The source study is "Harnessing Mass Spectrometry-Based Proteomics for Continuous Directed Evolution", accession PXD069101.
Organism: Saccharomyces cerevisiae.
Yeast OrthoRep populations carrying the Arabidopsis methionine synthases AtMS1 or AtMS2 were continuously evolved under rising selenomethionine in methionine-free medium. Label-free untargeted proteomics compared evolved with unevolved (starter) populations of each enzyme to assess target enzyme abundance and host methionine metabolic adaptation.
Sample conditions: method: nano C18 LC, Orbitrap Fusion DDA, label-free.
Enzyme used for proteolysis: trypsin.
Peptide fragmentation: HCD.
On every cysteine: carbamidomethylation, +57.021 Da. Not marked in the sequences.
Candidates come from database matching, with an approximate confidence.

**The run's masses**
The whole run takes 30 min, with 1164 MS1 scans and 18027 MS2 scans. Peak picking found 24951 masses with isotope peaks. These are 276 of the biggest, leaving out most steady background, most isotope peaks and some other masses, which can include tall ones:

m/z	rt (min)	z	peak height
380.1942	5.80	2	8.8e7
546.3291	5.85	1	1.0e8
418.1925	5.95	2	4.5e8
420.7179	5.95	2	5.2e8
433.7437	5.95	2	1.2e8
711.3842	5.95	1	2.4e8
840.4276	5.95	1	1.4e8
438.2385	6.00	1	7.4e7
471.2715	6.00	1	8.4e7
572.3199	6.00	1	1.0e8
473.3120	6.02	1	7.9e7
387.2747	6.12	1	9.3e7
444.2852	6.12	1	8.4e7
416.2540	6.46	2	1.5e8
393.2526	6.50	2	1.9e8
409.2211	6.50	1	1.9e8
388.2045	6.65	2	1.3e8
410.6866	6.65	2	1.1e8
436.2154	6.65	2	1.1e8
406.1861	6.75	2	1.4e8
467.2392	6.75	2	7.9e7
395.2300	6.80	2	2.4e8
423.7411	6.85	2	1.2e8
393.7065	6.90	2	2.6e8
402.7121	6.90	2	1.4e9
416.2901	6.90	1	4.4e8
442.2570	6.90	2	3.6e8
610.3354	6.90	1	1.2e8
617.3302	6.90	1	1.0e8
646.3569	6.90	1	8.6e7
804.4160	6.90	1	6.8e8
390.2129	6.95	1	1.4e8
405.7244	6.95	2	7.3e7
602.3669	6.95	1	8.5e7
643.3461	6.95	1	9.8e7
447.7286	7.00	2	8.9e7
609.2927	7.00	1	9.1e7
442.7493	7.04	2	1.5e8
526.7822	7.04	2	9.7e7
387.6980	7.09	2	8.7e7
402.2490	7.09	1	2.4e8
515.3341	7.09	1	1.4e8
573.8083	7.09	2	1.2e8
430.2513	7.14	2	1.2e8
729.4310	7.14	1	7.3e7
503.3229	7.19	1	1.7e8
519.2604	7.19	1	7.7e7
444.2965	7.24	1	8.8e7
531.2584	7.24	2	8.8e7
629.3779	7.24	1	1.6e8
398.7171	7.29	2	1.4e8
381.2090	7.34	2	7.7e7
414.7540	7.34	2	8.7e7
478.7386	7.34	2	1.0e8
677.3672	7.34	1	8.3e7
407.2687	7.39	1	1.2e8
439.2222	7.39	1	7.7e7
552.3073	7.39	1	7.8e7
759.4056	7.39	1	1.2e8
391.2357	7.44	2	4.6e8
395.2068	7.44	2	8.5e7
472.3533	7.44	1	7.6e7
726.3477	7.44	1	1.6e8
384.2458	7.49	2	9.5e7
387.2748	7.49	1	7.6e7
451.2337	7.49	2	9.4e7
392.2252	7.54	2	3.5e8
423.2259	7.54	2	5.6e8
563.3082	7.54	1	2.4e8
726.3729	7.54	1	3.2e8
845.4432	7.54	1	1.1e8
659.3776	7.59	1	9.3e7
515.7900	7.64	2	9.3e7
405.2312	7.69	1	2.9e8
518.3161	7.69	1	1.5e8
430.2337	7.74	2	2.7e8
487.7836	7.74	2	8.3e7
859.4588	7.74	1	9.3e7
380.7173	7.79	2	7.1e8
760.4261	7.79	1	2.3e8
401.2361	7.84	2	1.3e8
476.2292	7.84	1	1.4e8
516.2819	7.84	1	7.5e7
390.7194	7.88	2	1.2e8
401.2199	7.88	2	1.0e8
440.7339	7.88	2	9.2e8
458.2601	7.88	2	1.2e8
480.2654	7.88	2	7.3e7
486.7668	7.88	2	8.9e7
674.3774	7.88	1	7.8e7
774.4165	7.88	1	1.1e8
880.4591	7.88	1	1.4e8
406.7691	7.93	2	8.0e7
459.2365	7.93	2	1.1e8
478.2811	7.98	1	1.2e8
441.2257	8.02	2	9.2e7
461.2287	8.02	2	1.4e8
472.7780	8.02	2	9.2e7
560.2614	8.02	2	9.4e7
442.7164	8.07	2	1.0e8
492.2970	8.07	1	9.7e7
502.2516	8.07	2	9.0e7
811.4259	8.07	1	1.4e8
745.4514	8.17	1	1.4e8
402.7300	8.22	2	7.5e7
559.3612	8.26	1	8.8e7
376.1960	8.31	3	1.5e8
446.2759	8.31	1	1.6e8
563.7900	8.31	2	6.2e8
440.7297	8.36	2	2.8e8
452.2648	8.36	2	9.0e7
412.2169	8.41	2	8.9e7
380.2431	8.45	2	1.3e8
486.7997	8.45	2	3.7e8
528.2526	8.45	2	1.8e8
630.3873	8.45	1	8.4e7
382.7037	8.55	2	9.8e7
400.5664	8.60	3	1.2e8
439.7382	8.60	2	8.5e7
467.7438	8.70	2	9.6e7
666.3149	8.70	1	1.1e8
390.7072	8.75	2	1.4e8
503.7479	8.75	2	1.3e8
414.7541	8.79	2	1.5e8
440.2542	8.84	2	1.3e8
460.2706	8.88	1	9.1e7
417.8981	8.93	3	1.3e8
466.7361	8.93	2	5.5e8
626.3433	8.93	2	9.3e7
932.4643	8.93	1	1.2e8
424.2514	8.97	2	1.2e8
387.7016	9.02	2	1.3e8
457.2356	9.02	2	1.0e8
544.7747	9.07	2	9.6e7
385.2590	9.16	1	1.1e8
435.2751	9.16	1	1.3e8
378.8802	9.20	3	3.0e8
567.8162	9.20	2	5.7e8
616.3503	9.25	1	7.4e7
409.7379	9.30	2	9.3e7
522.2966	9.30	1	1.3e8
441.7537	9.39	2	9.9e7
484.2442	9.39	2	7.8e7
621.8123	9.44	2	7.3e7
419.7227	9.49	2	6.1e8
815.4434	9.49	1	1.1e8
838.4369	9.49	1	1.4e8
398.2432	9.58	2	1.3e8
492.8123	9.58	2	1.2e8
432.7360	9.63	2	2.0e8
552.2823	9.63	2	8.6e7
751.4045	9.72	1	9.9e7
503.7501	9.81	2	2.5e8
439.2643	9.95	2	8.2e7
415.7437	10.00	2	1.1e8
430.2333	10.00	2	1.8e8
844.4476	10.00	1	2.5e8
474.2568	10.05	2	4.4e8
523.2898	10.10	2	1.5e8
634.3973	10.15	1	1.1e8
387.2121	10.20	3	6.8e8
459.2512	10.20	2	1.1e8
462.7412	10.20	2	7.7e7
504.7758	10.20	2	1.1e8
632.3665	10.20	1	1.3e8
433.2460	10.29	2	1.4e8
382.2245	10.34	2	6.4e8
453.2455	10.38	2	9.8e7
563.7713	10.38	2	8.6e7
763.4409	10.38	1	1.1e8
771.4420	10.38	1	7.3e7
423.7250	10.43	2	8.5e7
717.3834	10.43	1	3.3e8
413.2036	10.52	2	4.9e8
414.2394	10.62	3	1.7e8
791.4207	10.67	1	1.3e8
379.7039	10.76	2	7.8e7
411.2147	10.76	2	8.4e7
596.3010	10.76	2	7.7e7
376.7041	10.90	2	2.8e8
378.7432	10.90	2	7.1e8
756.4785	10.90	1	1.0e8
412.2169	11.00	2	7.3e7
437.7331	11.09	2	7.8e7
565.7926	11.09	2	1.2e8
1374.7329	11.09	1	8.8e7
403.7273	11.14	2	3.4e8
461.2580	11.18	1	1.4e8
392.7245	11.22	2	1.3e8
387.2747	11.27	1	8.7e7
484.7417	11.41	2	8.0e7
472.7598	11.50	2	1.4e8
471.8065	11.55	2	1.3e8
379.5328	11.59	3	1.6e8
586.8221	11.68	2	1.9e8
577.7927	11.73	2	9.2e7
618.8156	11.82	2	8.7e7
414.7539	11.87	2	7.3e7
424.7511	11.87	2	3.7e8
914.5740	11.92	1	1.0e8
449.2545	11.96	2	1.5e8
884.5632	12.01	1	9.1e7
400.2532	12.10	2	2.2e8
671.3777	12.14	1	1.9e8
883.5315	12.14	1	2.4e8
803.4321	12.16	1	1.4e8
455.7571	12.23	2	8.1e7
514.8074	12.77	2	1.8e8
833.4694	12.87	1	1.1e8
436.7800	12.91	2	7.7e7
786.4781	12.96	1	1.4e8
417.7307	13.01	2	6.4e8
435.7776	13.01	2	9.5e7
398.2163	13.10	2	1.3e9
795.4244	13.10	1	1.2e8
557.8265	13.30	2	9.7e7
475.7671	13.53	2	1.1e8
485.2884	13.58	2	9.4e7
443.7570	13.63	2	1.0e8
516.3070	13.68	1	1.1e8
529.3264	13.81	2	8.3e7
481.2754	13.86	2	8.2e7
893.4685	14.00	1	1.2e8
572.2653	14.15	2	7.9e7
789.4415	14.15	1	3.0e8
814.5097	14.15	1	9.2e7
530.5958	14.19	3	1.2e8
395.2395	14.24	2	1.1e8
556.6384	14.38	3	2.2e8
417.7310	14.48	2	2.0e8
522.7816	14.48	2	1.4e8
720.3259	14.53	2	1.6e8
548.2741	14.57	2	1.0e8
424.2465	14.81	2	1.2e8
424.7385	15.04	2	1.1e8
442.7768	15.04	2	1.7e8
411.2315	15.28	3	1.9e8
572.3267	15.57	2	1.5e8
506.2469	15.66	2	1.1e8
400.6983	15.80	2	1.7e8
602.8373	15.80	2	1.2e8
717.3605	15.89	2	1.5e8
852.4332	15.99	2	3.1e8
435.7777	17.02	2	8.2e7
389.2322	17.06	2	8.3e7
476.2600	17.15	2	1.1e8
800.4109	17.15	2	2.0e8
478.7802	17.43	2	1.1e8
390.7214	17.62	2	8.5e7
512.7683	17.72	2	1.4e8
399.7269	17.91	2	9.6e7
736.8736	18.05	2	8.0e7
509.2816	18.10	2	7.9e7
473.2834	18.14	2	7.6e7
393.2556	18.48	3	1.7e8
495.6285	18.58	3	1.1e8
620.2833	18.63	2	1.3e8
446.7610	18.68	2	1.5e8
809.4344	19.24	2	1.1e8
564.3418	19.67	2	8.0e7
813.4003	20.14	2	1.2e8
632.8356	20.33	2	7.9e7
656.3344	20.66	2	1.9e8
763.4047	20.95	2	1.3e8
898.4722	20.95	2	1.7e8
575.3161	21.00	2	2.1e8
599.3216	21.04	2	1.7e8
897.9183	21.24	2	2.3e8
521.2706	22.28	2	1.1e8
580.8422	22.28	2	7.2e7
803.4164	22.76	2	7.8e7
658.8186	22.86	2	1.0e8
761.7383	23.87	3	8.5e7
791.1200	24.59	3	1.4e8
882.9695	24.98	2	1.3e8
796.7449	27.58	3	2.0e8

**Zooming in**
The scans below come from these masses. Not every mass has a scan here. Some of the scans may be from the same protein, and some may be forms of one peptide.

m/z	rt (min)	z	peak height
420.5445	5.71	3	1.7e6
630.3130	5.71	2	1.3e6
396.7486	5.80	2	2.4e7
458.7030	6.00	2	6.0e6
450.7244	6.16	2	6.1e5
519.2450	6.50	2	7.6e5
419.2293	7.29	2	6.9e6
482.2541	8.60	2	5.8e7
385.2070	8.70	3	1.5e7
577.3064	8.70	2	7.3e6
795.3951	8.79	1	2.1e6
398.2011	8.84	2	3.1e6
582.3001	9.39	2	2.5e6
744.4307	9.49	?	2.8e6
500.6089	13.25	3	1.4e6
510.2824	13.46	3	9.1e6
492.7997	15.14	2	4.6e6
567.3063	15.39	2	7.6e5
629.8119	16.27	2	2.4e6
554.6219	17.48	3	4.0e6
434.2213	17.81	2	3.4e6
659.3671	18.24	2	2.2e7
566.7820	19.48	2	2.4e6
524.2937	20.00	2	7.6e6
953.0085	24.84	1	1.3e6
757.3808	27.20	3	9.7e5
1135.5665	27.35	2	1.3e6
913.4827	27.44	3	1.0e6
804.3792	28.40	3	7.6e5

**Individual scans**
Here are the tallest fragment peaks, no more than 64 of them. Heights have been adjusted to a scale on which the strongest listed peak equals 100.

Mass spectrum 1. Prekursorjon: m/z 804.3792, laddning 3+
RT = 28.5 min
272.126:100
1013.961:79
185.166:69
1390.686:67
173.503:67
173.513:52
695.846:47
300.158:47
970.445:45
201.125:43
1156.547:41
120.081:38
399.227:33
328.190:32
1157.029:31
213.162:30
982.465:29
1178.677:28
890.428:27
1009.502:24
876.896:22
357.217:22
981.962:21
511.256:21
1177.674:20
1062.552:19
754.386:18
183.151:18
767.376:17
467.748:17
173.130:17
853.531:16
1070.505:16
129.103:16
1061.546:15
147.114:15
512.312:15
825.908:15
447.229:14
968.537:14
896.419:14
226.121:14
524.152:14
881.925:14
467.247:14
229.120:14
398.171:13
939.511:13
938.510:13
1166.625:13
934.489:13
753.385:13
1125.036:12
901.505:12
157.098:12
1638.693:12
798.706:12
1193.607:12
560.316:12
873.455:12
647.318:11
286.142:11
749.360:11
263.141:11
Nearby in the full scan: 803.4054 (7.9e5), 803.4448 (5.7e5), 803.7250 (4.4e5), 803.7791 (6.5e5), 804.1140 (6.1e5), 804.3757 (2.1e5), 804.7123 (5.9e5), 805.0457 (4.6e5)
Peaks accounted for:
767.376 → y7
896.419 → y8
1009.502 → y9
647.318 → y11(2+)
1390.686 → y12
695.846 → y12(2+)
825.908 → y14(2+)
890.428 → y15(2+)
970.445 → y16(2+)
1013.961 → y17(2+)
1070.505 → y18(2+)
157.098 → b2
272.126 → b3
749.360 → y7-H2O
981.962 → y17-CH4SO(2+)
129.103 → a2
798.706 → precursor-NH3(3+)
286.142 → int(GDL)
524.152 → int(SCEM(+15.99))
120.081 → F immonium
982.465 → y17-CH4SO(2+) isotope
Peptide candidates:
1) VGDLSCEM(+15.99)IPHFLESFAEASR (0.99)
From: Imidazoleglycerol-phosphate dehydratase (HIS3, P06633)

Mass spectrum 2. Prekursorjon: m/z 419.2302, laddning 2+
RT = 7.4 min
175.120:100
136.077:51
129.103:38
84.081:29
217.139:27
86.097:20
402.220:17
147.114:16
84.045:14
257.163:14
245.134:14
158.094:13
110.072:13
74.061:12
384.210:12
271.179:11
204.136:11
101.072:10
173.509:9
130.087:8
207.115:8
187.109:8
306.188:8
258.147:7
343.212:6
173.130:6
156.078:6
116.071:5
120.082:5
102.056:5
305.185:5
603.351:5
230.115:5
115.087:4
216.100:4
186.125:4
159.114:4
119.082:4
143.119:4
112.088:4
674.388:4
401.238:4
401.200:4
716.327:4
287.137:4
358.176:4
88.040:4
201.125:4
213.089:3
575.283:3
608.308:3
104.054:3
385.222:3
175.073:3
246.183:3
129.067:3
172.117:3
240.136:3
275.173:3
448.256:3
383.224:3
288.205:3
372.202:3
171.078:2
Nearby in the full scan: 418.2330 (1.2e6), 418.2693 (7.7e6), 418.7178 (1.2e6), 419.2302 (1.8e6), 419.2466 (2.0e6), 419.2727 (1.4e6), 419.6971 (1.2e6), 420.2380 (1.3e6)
Peaks accounted for:
147.114 → y1
246.183 → y2
603.351 → y6
674.388 → y7
129.103 → y1-H2O
130.087 → y1-NH3
207.115 → a2
74.061 → T immonium
84.081 → K-NH3 immonium
136.077 → Y immonium
Peptide candidates:
1) YATNAAVK (0.98)
From: Biotin synthase, mitochondrial (BIO2, P32451)

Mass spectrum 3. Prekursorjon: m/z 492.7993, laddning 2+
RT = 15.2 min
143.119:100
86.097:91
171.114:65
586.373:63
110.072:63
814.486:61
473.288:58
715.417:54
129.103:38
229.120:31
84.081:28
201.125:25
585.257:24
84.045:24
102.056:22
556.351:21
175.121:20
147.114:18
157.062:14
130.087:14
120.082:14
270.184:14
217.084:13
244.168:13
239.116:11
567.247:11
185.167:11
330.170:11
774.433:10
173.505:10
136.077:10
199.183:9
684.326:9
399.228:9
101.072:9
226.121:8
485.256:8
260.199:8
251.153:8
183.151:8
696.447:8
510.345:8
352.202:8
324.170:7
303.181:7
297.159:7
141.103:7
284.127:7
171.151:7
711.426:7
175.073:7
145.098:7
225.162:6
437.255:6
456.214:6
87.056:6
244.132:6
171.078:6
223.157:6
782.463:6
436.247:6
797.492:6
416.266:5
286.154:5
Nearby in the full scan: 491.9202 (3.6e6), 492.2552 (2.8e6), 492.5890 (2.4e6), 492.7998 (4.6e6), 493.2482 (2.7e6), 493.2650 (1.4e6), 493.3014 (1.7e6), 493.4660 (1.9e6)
Peaks accounted for:
175.121 → y1
303.181 → y2
416.266 → y3
473.288 → y4
586.373 → y5
715.417 → y6
814.486 → y7
171.114 → b2
270.184 → b3
399.228 → b4
286.154 → y2-NH3
143.119 → a2
201.125 → int(VE-CO)
229.120 → int(VE)
84.045 → E-H2O immonium
86.097 → L/I immonium
101.072 → Q immonium
102.056 → E immonium
Peptide candidates:
1) AVVELGLQR (0.99)
From: Imidazoleglycerol-phosphate dehydratase (HIS3, P06633)

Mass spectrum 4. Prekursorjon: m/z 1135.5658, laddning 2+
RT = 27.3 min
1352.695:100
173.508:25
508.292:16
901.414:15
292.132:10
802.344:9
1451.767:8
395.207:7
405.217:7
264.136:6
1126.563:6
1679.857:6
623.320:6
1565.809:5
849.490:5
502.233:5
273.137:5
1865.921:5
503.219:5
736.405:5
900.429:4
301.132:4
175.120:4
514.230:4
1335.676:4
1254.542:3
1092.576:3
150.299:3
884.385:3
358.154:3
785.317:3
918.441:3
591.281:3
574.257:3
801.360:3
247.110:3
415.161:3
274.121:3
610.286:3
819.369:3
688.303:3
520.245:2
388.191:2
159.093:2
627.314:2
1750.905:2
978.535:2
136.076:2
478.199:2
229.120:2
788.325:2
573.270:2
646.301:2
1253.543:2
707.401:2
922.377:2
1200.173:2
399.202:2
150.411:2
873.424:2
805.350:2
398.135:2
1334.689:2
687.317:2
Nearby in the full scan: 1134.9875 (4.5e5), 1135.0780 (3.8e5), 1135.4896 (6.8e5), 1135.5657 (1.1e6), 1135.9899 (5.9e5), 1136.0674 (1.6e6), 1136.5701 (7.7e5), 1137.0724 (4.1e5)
Peaks accounted for:
175.120 → y1
395.207 → y3
508.292 → y4
623.320 → y5
736.405 → y6
849.490 → y7
978.535 → y8
1092.576 → y9
1352.695 → y11
1451.767 → y12
1565.809 → y13
1679.857 → y14
1750.905 → y15
1865.921 → y16
292.132 → b2
405.217 → b3
520.245 → b4
591.281 → b5
819.369 → b7
918.441 → b8
1334.689 → y11-H2O
1335.676 → y11-NH3
274.121 → b2-H2O
388.191 → b3-NH3
502.233 → b4-H2O
503.219 → b4-NH3
573.270 → b5-H2O
574.257 → b5-NH3
687.317 → b6-H2O
688.303 → b6-NH3
801.360 → b7-H2O
802.344 → b7-NH3
900.429 → b8-H2O
901.414 → b8-NH3
264.136 → a2
1126.563 → precursor-H2O(2+)
229.120 → int(ID)
399.202 → int(ANNV)
415.161 → int(DANN)
136.076 → Y immonium
Peptide candidates:
1) QYIDANNVPYNELLDLGYR (0.99)
From: Phosphoadenosine phosphosulfate reductase (MET16, P18408)

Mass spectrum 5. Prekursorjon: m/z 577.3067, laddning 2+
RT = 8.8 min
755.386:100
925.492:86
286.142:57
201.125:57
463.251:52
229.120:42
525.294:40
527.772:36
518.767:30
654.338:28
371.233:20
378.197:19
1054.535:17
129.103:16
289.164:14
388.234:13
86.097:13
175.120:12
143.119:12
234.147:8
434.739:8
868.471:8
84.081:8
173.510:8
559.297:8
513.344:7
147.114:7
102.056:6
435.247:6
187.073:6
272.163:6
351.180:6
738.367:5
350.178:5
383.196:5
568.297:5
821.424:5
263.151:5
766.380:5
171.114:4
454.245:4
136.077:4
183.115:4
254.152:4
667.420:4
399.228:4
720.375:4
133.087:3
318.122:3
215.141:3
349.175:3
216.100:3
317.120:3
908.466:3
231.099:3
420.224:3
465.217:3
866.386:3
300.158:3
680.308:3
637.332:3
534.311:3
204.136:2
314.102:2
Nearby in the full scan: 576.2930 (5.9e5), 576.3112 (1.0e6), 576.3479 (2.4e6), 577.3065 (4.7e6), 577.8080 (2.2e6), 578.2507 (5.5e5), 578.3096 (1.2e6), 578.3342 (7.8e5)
Peaks accounted for:
175.120 → y1
289.164 → y2
388.234 → y3
525.294 → y4
654.338 → y5
755.386 → y6
378.197 → y6(2+)
868.471 → y7
434.739 → y7(2+)
925.492 → y8
463.251 → y8(2+)
1054.535 → y9
527.772 → y9(2+)
229.120 → b2
286.142 → b3
399.228 → b4
766.380 → b7
908.466 → y8-NH3
454.245 → y8-H2O(2+)
518.767 → y9-H2O(2+)
201.125 → a2
371.233 → a4
568.297 → precursor-H2O(2+)
143.119 → int(GI-CO)
171.114 → int(GI)
187.073 → int(EG)
215.141 → int(IT)
231.099 → int(TE)
254.152 → int(GIT-H2O)
272.163 → int(GIT)
300.158 → int(EGI)
351.180 → int(HVN)
86.097 → L/I immonium
102.056 → E immonium
Peptide candidates:
1) VEGITEHVNR (0.99)
From: Pyridoxamine 5'-phosphate oxidase (PDX3, P38075)

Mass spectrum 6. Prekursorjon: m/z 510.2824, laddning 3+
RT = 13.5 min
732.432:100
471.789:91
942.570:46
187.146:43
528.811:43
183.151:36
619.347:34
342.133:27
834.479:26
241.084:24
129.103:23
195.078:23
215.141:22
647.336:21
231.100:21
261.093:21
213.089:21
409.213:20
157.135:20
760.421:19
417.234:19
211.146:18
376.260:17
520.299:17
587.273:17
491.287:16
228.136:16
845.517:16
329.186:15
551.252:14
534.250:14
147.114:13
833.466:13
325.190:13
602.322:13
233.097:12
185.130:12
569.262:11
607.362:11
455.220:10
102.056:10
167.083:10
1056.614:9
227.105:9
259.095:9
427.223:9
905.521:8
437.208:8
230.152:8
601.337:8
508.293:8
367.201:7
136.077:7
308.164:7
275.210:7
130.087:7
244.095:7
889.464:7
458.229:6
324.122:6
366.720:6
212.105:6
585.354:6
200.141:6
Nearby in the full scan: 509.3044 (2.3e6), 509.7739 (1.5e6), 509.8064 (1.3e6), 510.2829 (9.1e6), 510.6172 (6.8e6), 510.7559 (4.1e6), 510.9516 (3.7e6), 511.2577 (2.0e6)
Peaks accounted for:
147.114 → y1
275.210 → y2
376.260 → y3
491.287 → y4
619.347 → y5
732.432 → y6
366.720 → y6(2+)
845.517 → y7
942.570 → y8
471.789 → y8(2+)
1056.614 → y9
528.811 → y9(2+)
585.354 → y10(2+)
259.095 → b2
587.273 → b5
129.103 → y1-H2O
130.087 → y1-NH3
601.337 → y5-H2O
602.322 → y5-NH3
520.299 → y9-NH3(2+)
241.084 → b2-H2O
342.133 → b3-H2O
455.220 → b4-H2O
569.262 → b5-H2O
102.056 → a1
231.100 → a2
183.151 → int(PI-CO)
187.146 → int(TL-CO)
200.141 → int(LN-CO)
211.146 → int(PI)
212.105 → int(NP)
215.141 → int(TL)
228.136 → int(LN)
230.152 → int(TK)
244.095 → int(QD)
325.190 → int(LNP)
329.186 → int(TLN)
458.229 → int(ETLN)
Peptide candidates:
1) EETLNPIIQDTKK (0.99)
From: Inorganic pyrophosphatase (IPP1, P00817)

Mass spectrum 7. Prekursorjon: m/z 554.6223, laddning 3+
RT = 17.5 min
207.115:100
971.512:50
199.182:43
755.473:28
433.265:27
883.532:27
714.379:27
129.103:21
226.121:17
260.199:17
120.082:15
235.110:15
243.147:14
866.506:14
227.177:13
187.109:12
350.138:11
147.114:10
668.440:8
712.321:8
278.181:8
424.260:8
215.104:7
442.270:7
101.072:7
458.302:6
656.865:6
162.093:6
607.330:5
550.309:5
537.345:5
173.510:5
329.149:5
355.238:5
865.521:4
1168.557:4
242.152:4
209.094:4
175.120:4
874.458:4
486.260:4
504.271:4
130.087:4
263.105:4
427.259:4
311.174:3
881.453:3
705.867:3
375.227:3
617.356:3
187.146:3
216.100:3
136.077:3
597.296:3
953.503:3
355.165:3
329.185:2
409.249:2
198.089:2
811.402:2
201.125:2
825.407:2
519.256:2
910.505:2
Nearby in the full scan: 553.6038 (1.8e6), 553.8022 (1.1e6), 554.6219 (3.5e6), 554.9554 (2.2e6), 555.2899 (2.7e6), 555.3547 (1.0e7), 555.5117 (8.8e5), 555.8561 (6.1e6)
Peaks accounted for:
147.114 → y1
260.199 → y2
375.227 → y3
504.271 → y4
617.356 → y5
874.458 → y8
971.512 → y9
486.260 → y9(2+)
550.309 → y10(2+)
607.330 → y11(2+)
656.865 → y12(2+)
714.379 → y13(2+)
235.110 → b2
350.138 → b3
129.103 → y1-H2O
130.087 → y1-NH3
953.503 → y9-H2O
705.867 → y13-NH3(2+)
207.115 → a2
187.109 → int(DV-CO)
215.104 → int(DV)
226.121 → int(PGA)
243.147 → int(NK)
263.105 → int(FD)
329.149 → int(DVN)
355.165 → int(PGAE)
597.296 → int(PGAEIE)
120.082 → F immonium
Peptide candidates:
1) SFDVNKPGAEIEDLK (0.99)
From: Eukaryotic translation initiation factor 2 subunit gamma (GCD11, P32481)

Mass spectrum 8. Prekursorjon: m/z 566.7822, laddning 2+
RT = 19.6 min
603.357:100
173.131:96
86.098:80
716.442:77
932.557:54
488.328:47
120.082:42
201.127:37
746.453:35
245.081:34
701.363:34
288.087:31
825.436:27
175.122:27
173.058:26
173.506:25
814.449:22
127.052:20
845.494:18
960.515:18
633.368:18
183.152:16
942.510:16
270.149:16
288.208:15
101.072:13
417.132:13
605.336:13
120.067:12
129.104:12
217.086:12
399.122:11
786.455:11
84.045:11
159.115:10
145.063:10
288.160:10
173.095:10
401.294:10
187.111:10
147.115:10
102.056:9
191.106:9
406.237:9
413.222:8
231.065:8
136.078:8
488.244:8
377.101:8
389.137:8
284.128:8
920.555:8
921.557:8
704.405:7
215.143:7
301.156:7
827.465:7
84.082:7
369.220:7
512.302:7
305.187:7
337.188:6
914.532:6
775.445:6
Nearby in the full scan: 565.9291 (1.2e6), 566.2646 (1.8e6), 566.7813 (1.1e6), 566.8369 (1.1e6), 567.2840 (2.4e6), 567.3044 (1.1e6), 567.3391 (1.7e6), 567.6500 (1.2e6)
Peaks accounted for:
175.122 → y1
288.208 → y2
401.294 → y3
488.328 → y4
603.357 → y5
716.442 → y6
845.494 → y7
960.515 → y8
173.058 → b2
288.087 → b3
417.132 → b4
942.510 → y8-H2O
399.122 → b4-H2O
145.063 → a2
389.137 → a4
84.045 → E-H2O immonium
86.098 → L/I immonium
102.056 → E immonium
Peptide candidates:
1) GDDELDSLIR (0.99)
From: Histone H2A.Z (HTZ1, Q12692)

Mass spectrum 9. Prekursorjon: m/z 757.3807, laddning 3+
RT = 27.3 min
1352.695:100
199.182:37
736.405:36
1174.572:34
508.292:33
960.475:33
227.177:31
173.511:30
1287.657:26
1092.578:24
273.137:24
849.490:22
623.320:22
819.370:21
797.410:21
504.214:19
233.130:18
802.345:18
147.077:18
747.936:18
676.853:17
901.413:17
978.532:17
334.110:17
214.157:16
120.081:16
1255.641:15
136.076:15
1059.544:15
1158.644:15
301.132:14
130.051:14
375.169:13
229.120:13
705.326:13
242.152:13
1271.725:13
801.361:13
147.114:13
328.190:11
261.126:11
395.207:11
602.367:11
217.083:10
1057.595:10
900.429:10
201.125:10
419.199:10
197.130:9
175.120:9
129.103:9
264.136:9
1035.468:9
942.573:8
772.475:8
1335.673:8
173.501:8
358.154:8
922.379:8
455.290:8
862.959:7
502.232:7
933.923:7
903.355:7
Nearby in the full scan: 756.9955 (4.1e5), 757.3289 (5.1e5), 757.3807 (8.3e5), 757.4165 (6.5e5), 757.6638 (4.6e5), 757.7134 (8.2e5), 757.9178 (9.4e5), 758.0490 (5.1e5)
Same neutral mass as scan 4, in a different charge state and at about the same time. Shared peaks include scan 4's y3, y4, y5, y6, y7, y8, y9 and y11.
Peaks accounted for:
175.120 → y1
395.207 → y3
508.292 → y4
623.320 → y5
736.405 → y6
849.490 → y7
978.532 → y8
1092.578 → y9
1255.641 → y10
1352.695 → y11
676.853 → y11(2+)
705.326 → b6
819.370 → b7
1335.673 → y11-NH3
502.232 → b4-H2O
801.361 → b7-H2O
802.345 → b7-NH3
900.429 → b8-H2O
901.413 → b8-NH3
264.136 → a2
197.130 → int(VP)
201.125 → int(ID-CO)
229.120 → int(ID)
233.130 → int(PY-CO)
261.126 → int(PY)
375.169 → int(PYN)
504.214 → int(PYNE)
136.076 → Y immonium
Peptide candidates:
1) QYIDANNVPYNELLDLGYR (0.99)
From: Phosphoadenosine phosphosulfate reductase (MET16, P18408)
Probably mixed in: LLIDVYSFDSTLK, 2+, precursor 757.42. Ions: y1 147.114, b2 227.177, b4 455.290, y7 797.410, y8 960.475, y9 1059.544, y10 1174.572, y11 1287.657

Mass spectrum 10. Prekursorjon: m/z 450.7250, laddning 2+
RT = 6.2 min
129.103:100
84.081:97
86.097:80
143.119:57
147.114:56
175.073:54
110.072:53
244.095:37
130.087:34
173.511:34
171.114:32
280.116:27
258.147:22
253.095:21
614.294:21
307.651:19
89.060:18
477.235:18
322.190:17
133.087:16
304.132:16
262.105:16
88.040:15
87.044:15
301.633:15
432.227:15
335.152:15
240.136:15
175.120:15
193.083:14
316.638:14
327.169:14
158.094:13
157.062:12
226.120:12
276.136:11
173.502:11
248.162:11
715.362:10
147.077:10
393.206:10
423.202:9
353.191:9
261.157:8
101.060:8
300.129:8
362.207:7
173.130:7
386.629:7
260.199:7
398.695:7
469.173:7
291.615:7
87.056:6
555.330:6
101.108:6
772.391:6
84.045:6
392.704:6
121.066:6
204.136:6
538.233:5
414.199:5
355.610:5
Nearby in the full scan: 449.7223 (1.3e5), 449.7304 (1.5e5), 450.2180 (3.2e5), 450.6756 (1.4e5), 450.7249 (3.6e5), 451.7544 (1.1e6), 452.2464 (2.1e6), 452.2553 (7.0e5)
Peaks accounted for:
147.114 → y1
261.157 → y2
362.207 → y3
477.235 → y4
614.294 → y5
307.651 → y5(2+)
392.704 → y7(2+)
423.202 → b4
538.233 → b5
129.103 → y1-H2O
130.087 → y1-NH3
88.040 → a1
258.147 → a3
84.081 → K-NH3 immonium
86.097 → L/I immonium
87.056 → N immonium
101.108 → K immonium
110.072 → H immonium
393.206 → y7(2+) isotope
Peptide candidates:
1) DGIHDTNK with an M+1 precursor (0.90)
From: Protein SSO1 (SSO1, P32867)

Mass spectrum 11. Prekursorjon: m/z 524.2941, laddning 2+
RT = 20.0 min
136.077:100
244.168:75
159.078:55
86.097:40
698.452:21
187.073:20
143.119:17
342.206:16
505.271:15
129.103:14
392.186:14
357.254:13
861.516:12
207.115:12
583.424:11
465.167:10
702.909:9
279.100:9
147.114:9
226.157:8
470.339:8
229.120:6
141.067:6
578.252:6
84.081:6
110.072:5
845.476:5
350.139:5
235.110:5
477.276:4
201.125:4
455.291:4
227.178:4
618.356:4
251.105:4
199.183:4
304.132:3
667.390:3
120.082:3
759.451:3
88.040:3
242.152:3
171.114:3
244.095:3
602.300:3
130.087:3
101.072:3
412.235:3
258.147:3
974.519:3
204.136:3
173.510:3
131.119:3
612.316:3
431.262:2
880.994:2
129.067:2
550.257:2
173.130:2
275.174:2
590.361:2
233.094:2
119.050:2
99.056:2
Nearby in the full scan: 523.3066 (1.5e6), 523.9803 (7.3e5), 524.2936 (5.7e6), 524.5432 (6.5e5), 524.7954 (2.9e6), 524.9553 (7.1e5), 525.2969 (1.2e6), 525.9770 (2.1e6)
Peaks accounted for:
147.114 → y1
244.168 → y2
357.254 → y3
470.339 → y4
583.424 → y5
698.452 → y6
861.516 → y7
431.262 → y7(2+)
187.073 → b2
350.139 → b3
465.167 → b4
578.252 → b5
129.103 → y1-H2O
130.087 → y1-NH3
226.157 → y2-H2O
88.040 → a1
159.078 → a2
550.257 → a5
199.183 → int(II-CO)
201.125 → int(DI-CO)
207.115 → int(AY-CO)
227.178 → int(II)
229.120 → int(DI)
235.110 → int(AY)
251.105 → int(YD-CO)
279.100 → int(YD)
342.206 → int(DII)
392.186 → int(YDI)
455.291 → int(DIII)
505.271 → int(YDII)
84.081 → K-NH3 immonium
86.097 → L/I immonium
136.077 → Y immonium
Peptide candidates:
1) DAYDIIIPK (0.99)
From: Adenylosuccinate lyase (ADE13, Q05911)

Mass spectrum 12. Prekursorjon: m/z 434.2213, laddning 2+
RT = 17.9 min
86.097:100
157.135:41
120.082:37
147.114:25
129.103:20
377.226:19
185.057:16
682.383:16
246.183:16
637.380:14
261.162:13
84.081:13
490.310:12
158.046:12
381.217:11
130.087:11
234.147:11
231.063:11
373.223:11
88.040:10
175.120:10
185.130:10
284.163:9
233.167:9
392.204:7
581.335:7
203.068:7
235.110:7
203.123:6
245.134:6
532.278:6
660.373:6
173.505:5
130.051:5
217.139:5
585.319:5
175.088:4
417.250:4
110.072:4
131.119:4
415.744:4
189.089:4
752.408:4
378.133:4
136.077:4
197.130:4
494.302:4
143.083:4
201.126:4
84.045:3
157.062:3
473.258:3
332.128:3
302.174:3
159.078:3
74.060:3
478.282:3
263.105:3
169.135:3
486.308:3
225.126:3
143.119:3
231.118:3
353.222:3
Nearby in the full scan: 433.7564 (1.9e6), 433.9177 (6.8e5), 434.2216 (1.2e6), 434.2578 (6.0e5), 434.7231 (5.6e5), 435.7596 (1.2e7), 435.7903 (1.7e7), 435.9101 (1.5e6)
Peaks accounted for: nothing assigned
Peptide candidates: no peptide assigned

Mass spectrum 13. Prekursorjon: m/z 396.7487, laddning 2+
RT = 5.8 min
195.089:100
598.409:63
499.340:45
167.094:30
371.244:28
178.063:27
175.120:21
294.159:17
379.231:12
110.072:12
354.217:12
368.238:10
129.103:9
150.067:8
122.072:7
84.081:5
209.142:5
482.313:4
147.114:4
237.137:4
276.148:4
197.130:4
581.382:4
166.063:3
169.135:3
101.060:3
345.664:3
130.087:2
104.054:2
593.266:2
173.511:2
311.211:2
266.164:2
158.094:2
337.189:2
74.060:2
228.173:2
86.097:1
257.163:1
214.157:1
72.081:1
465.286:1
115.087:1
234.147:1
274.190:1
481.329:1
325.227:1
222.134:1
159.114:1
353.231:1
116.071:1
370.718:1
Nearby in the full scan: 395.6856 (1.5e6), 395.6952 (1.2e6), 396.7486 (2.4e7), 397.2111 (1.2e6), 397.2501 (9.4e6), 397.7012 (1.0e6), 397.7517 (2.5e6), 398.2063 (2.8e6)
Peaks accounted for:
175.120 → y1
274.190 → y2
371.244 → y3
499.340 → y4
598.409 → y5
368.238 → y6(2+)
195.089 → b2
294.159 → b3
158.094 → y1-NH3
257.163 → y2-NH3
353.231 → y3-H2O
354.217 → y3-NH3
481.329 → y4-H2O
482.313 → y4-NH3
581.382 → y5-NH3
276.148 → b3-H2O
167.094 → a2
266.164 → a3
169.135 → int(PV-CO)
197.130 → int(PV)
209.142 → int(HV-CO)
228.173 → int(VK)
237.137 → int(HV)
325.227 → int(VKP)
72.081 → V immonium
84.081 → K-NH3 immonium
110.072 → H immonium
Peptide candidates:
1) GHVKPVR (0.99)
From: Small ribosomal subunit protein eS26A (RPS26A, P39938) (or a close relative)

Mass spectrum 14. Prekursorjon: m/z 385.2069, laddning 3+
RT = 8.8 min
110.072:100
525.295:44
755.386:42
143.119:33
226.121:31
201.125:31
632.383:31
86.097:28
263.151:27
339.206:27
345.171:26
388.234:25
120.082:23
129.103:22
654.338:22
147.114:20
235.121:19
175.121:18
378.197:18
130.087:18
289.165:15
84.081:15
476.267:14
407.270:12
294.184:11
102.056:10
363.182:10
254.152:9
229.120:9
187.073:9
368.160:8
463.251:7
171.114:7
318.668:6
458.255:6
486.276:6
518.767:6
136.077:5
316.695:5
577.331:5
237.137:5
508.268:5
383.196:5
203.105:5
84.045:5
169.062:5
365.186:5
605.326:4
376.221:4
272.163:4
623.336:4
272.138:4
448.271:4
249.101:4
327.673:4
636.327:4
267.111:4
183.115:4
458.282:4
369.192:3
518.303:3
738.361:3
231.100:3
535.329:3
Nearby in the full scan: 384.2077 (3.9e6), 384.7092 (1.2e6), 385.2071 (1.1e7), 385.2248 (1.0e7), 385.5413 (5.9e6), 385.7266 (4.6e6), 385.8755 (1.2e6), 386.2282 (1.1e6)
Same neutral mass as scan 5, in a different charge state and at about the same time. Shared peaks include that scan's y1, y2, y3, y4, y5, y6, y6(2+) and y8(2+).
Peaks accounted for:
175.121 → y1
289.165 → y2
388.234 → y3
525.295 → y4
263.151 → y4(2+)
654.338 → y5
327.673 → y5(2+)
755.386 → y6
378.197 → y6(2+)
463.251 → y8(2+)
229.120 → b2
272.138 → y2-NH3
508.268 → y4-NH3
636.327 → y5-H2O
318.668 → y5-H2O(2+)
738.361 → y6-NH3
369.192 → y6-H2O(2+)
518.767 → y9-H2O(2+)
201.125 → a2
143.119 → int(GI-CO)
169.062 → int(EG-H2O)
171.114 → int(GI)
187.073 → int(EG)
203.105 → int(TE-CO)
231.100 → int(TE)
237.137 → int(HV)
249.101 → int(EH-H2O)
254.152 → int(GIT-H2O)
267.111 → int(EH)
272.163 → int(GIT)
368.160 → int(TEH)
84.045 → E-H2O immonium
86.097 → L/I immonium
102.056 → E immonium
110.072 → H immonium
Peptide candidates:
1) VEGITEHVNR (0.99)
From: Pyridoxamine 5'-phosphate oxidase (PDX3, P38075)

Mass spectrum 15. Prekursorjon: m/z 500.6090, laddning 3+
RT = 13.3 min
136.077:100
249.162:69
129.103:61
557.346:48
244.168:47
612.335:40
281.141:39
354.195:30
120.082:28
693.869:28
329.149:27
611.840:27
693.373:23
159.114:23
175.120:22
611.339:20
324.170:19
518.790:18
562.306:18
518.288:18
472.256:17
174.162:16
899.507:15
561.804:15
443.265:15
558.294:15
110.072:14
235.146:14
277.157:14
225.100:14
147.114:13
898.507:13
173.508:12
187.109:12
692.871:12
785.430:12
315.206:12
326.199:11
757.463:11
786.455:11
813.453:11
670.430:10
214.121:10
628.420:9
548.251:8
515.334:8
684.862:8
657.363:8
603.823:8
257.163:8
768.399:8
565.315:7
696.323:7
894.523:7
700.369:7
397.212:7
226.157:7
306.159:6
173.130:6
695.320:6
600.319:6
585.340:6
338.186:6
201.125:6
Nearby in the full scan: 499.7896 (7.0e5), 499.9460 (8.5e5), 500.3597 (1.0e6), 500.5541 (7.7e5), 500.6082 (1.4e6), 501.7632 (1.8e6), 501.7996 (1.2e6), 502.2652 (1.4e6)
Peaks accounted for:
175.120 → y1
515.334 → y4
628.420 → y5
757.463 → y6
894.523 → y7
612.335 → y10(2+)
693.869 → y11(2+)
277.157 → b2
603.823 → y10-NH3(2+)
684.862 → y11-H2O(2+)
249.162 → a2
110.072 → H immonium
136.077 → Y immonium
Peptide candidates:
1) LYSQNHEILLNR (0.99)
From: Uncharacterized protein YGL159W (YGL159W, P53110)

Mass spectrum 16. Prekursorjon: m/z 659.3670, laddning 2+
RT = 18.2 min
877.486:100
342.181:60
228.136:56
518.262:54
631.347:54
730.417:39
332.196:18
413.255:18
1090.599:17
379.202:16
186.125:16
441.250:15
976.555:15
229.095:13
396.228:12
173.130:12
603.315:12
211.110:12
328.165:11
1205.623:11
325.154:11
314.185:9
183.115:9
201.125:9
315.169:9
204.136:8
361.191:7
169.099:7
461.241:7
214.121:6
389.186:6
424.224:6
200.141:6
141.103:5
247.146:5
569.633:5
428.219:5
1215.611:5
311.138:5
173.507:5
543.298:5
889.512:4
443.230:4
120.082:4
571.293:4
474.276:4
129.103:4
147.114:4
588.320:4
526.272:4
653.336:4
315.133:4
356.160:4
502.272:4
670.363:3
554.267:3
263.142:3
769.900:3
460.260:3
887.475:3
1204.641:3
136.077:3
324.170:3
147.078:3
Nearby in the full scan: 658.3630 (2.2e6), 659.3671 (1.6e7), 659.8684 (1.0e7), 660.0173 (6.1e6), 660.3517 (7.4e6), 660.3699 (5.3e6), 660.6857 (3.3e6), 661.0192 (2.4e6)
Peaks accounted for:
147.114 → y1
204.136 → y2
332.196 → y3
461.241 → y4
518.262 → y5
631.347 → y6
730.417 → y7
877.486 → y8
976.555 → y9
1090.599 → y10
1204.641 → y11
228.136 → b2
342.181 → b3
441.250 → b4
588.320 → b5
129.103 → y1-H2O
186.125 → y2-H2O
315.169 → y3-NH3
443.230 → y4-H2O
211.110 → b2-NH3
324.170 → b3-H2O
325.154 → b3-NH3
424.224 → b4-NH3
571.293 → b5-NH3
670.363 → b6-NH3
200.141 → a2
314.185 → a3
413.255 → a4
214.121 → int(NV)
229.095 → int(NN)
247.146 → int(VF)
315.133 → int(GEQ)
328.165 → int(NNV)
361.191 → int(NVF)
428.219 → int(IGEQ)
460.260 → int(NVFV)
120.082 → F immonium
Peptide candidates:
1) LNNVFVIGEQGK (0.99)
From: Small ribosomal subunit protein eS4B (RPS4B, P0CX36)

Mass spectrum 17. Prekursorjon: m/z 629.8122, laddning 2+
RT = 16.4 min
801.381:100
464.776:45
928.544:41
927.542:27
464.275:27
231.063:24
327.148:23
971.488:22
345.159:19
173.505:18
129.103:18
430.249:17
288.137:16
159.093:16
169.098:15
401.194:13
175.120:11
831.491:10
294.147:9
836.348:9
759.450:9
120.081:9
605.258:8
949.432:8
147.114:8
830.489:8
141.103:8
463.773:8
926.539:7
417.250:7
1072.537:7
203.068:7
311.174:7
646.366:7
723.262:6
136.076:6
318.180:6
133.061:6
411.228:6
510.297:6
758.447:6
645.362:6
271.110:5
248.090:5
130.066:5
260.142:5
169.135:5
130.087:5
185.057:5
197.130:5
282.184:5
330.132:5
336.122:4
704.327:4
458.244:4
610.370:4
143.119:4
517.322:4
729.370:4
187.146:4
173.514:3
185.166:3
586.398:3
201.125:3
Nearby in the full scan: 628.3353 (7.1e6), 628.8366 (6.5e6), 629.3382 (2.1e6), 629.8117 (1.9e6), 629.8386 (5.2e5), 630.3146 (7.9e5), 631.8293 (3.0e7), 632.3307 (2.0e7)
Peaks accounted for:
175.120 → y1
605.258 → y5
704.327 → y6
801.381 → y7
401.194 → y7(2+)
971.488 → y9
1072.537 → y10
288.137 → b2
345.159 → b3
458.244 → b4
327.148 → b3-H2O
260.142 → a2
430.249 → a4
159.093 → W immonium
Peptide candidates:
1) WTGIPVGEEDR (0.99)
From: Hsp90 co-chaperone AHA1 (AHA1, Q12449)

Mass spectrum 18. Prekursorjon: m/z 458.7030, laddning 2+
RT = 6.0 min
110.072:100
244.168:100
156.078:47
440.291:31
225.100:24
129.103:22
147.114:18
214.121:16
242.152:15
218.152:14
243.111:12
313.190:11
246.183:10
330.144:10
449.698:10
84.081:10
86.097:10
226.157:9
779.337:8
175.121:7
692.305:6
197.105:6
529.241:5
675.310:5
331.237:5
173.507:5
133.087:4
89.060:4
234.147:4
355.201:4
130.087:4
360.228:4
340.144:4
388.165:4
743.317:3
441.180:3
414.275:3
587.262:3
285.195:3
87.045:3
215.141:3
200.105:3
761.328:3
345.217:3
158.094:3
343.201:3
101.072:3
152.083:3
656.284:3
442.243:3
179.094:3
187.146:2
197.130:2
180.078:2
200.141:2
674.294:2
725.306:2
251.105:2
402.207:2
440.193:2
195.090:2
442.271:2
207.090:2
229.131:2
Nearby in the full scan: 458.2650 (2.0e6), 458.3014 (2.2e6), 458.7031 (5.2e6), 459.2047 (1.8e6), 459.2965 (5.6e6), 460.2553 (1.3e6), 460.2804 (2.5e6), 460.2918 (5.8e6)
Peaks accounted for:
156.078 → y1
243.111 → y2
330.144 → y3
529.241 → y5
692.305 → y6
779.337 → y7
225.100 → b2
388.165 → b3
587.262 → b5
674.294 → b6
761.328 → b7
440.193 → y4-H2O
441.180 → y4-NH3
207.090 → b2-H2O
656.284 → b6-H2O
743.317 → b7-H2O
197.105 → a2
449.698 → precursor-H2O(2+)
200.105 → int(AQ)
251.105 → int(SY)
101.072 → Q immonium
110.072 → H immonium
Peptide candidates:
1) HSYAQSSH (0.99)
From: Small ribosomal subunit protein eS1A (RPS1A, P33442) (or a close relative)

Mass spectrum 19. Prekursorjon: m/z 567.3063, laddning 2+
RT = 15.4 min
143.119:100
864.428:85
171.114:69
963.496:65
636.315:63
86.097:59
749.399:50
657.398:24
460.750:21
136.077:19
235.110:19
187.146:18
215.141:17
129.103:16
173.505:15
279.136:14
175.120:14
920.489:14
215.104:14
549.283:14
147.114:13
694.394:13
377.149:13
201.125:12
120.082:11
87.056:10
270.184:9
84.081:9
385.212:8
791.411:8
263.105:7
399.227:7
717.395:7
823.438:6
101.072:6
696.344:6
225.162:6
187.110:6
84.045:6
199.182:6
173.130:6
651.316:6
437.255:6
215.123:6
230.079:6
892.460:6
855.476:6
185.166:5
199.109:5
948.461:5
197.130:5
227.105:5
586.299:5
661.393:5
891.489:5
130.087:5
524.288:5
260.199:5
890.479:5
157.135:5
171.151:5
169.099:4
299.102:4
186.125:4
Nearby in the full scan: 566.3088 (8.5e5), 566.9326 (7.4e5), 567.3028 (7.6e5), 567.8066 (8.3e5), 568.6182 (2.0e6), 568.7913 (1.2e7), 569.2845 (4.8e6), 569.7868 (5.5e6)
Peaks accounted for:
279.136 → y2
549.283 → y4
636.315 → y5
749.399 → y6
864.428 → y7
963.496 → y8
171.114 → b2
270.184 → b3
385.212 → b4
855.476 → b8
143.119 → a2
173.130 → int(LS-CO)
187.110 → int(VD-CO)
201.125 → int(LS)
215.104 → int(VD)
86.097 → L/I immonium
87.056 → N immonium
136.077 → Y immonium
Peptide candidates:
1) AVVDLSNRPY (0.99)
From: Imidazoleglycerol-phosphate dehydratase (HIS3, P06633)

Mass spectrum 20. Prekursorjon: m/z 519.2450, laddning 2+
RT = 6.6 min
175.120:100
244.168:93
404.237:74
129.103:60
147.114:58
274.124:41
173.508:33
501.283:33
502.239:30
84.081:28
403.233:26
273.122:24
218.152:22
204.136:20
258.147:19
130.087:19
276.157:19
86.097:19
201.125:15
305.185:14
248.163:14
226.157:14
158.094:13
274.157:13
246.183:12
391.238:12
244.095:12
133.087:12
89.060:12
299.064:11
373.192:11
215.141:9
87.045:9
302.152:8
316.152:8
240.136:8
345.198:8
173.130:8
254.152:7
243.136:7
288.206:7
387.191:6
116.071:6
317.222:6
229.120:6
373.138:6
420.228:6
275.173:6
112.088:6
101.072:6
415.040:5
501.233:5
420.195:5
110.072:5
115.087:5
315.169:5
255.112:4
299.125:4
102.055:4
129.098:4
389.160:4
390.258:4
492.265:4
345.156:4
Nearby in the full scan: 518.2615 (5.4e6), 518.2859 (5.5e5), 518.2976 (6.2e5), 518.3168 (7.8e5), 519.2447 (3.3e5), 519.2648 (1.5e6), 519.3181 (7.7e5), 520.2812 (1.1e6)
Peaks accounted for:
147.114 → y1
218.152 → y2
305.185 → y3
201.125 → b2
129.103 → y1-H2O
130.087 → y1-NH3
173.130 → a2
84.081 → K-NH3 immonium
102.055 → E immonium
Peptide candidates:
1) TVSDSENSAK (0.90)
From: Mitochondrial intermembrane space import and assembly protein 40 (MIA40, P36046)

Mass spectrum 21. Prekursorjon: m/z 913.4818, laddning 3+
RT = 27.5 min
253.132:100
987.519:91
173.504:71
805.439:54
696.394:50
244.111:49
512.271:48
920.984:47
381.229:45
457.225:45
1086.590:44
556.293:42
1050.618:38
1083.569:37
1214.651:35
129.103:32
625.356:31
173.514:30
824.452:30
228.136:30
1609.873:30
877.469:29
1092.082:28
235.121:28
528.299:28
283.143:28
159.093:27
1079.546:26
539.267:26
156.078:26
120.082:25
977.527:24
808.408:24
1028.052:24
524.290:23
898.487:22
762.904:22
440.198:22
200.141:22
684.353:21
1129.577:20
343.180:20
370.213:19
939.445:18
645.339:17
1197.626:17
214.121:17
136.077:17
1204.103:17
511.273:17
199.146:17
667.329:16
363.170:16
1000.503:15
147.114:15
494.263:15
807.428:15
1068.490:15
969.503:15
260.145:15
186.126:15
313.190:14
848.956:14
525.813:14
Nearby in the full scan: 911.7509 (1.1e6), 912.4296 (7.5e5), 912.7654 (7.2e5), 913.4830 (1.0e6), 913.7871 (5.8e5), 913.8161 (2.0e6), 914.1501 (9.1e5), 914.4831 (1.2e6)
Peaks accounted for:
156.078 → y1
253.132 → y2
381.229 → y3
512.271 → y4
625.356 → y5
696.394 → y6
824.452 → y7
987.519 → y8
494.263 → y8(2+)
1086.590 → y9
1214.651 → y10
1609.873 → y14
805.439 → y14(2+)
848.956 → y15(2+)
877.469 → y16(2+)
920.984 → y17(2+)
977.527 → y18(2+)
1028.052 → y19(2+)
1092.082 → y20(2+)
244.111 → b2
343.180 → b3
457.225 → b4
556.293 → b5
684.353 → b6
898.487 → b8
1129.577 → b11
235.121 → y2-H2O
807.428 → y7-NH3
1197.626 → y10-NH3
1083.569 → y20-NH3(2+)
440.198 → b4-NH3
539.267 → b5-NH3
667.329 → b6-NH3
528.299 → a5
186.126 → int(VN-CO)
200.141 → int(VQ-CO)
214.121 → int(VN)
228.136 → int(VQ)
260.145 → int(MK)
283.143 → int(PAN)
313.190 → int(VNV)
363.170 → int(YQA)
370.213 → int(GVNV)
524.290 → int(PANLQ)
136.077 → Y immonium
159.093 → W immonium
Peptide candidates:
1) WGVNVQTLSGSPANLQVYQAIMKPH (0.99)
From: Serine hydroxymethyltransferase, cytosolic (SHM2, P37291)

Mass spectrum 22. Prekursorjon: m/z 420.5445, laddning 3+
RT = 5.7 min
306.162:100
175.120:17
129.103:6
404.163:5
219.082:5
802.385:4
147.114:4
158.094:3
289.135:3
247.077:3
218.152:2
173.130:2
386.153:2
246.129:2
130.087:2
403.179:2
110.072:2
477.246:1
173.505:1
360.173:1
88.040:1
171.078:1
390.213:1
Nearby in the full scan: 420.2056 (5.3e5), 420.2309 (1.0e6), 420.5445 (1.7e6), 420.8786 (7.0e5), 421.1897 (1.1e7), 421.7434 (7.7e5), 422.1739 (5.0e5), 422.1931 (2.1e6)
Peaks accounted for:
175.120 → y1
390.213 → y3
477.246 → y4
802.385 → y7
158.094 → y1-NH3
Peptide candidates:
1) NSQKPNNSQSR (0.90)
From: Transposon Ty1-NL1 Gag-Pol polyprotein (TY1B-NL1, Q12112) (or a close relative)

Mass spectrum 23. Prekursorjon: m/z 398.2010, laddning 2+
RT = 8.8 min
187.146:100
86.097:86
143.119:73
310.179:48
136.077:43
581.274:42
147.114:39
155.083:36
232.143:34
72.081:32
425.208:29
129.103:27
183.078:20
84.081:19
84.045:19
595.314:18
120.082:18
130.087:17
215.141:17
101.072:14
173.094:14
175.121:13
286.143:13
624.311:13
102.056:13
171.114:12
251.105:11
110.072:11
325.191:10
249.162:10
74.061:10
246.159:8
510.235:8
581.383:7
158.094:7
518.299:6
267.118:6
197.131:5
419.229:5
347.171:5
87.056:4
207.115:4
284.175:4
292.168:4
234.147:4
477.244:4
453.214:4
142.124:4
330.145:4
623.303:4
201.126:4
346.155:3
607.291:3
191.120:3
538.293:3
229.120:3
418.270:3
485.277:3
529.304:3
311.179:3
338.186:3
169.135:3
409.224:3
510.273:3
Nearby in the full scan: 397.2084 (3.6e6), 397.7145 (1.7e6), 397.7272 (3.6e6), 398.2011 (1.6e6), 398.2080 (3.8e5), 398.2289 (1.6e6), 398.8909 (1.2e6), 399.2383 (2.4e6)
Peaks accounted for:
147.114 → y1
310.179 → y2
425.208 → y3
538.293 → y4
595.314 → y5
129.103 → y1-H2O
130.087 → y1-NH3
292.168 → y2-H2O
183.078 → b2-H2O
102.056 → a1
173.094 → a2
286.143 → int(GID)
84.045 → E-H2O immonium
84.081 → K-NH3 immonium
86.097 → L/I immonium
136.077 → Y immonium
Peptide candidates:
1) EAGIDYK (0.99)
From: Dihydrolipoyl dehydrogenase, mitochondrial (LPD1, P09624)

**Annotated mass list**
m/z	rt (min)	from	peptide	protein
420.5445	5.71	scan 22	NSQKPNNSQSR	TY1B-NL1 (or a close relative)
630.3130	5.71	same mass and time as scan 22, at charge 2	NSQKPNNSQSR	TY1B-NL1 (or a close relative)
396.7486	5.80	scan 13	GHVKPVR	RPS26A (or a close relative)
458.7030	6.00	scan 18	HSYAQSSH	RPS1A (or a close relative)
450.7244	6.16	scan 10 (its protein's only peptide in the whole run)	DGIHDTNK with an M+1 precursor	SSO1 (rests on one peptide)
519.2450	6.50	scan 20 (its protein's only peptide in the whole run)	TVSDSENSAK	MIA40 (rests on one peptide)
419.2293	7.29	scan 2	YATNAAVK	BIO2
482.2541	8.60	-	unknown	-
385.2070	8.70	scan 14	VEGITEHVNR	PDX3
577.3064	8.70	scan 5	VEGITEHVNR	PDX3
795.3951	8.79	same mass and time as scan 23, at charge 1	EAGIDYK	LPD1
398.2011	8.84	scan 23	EAGIDYK	LPD1
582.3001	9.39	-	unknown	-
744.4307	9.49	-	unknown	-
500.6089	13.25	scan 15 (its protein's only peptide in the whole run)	LYSQNHEILLNR	YGL159W (rests on one peptide)
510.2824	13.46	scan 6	EETLNPIIQDTKK	IPP1
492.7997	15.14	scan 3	AVVELGLQR	HIS3
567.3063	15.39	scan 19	AVVDLSNRPY	HIS3
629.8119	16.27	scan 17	WTGIPVGEEDR	AHA1
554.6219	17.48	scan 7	SFDVNKPGAEIEDLK	GCD11
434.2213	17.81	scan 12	unknown	-
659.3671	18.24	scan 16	LNNVFVIGEQGK	RPS4B
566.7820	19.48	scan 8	GDDELDSLIR	HTZ1
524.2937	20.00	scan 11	DAYDIIIPK	ADE13
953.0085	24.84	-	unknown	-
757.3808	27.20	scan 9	QYIDANNVPYNELLDLGYR	MET16
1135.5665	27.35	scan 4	QYIDANNVPYNELLDLGYR	MET16
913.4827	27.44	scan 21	WGVNVQTLSGSPANLQVYQAIMKPH	SHM2
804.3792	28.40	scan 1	VGDLSCEM(+15.99)IPHFLESFAEASR	HIS3

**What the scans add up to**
- Scans 1, 3 and 19: 3 peptides of Imidazoleglycerol-phosphate dehydratase (HIS3, P06633). These scans cover residues 131-149 and 152-172 of its 220 residues.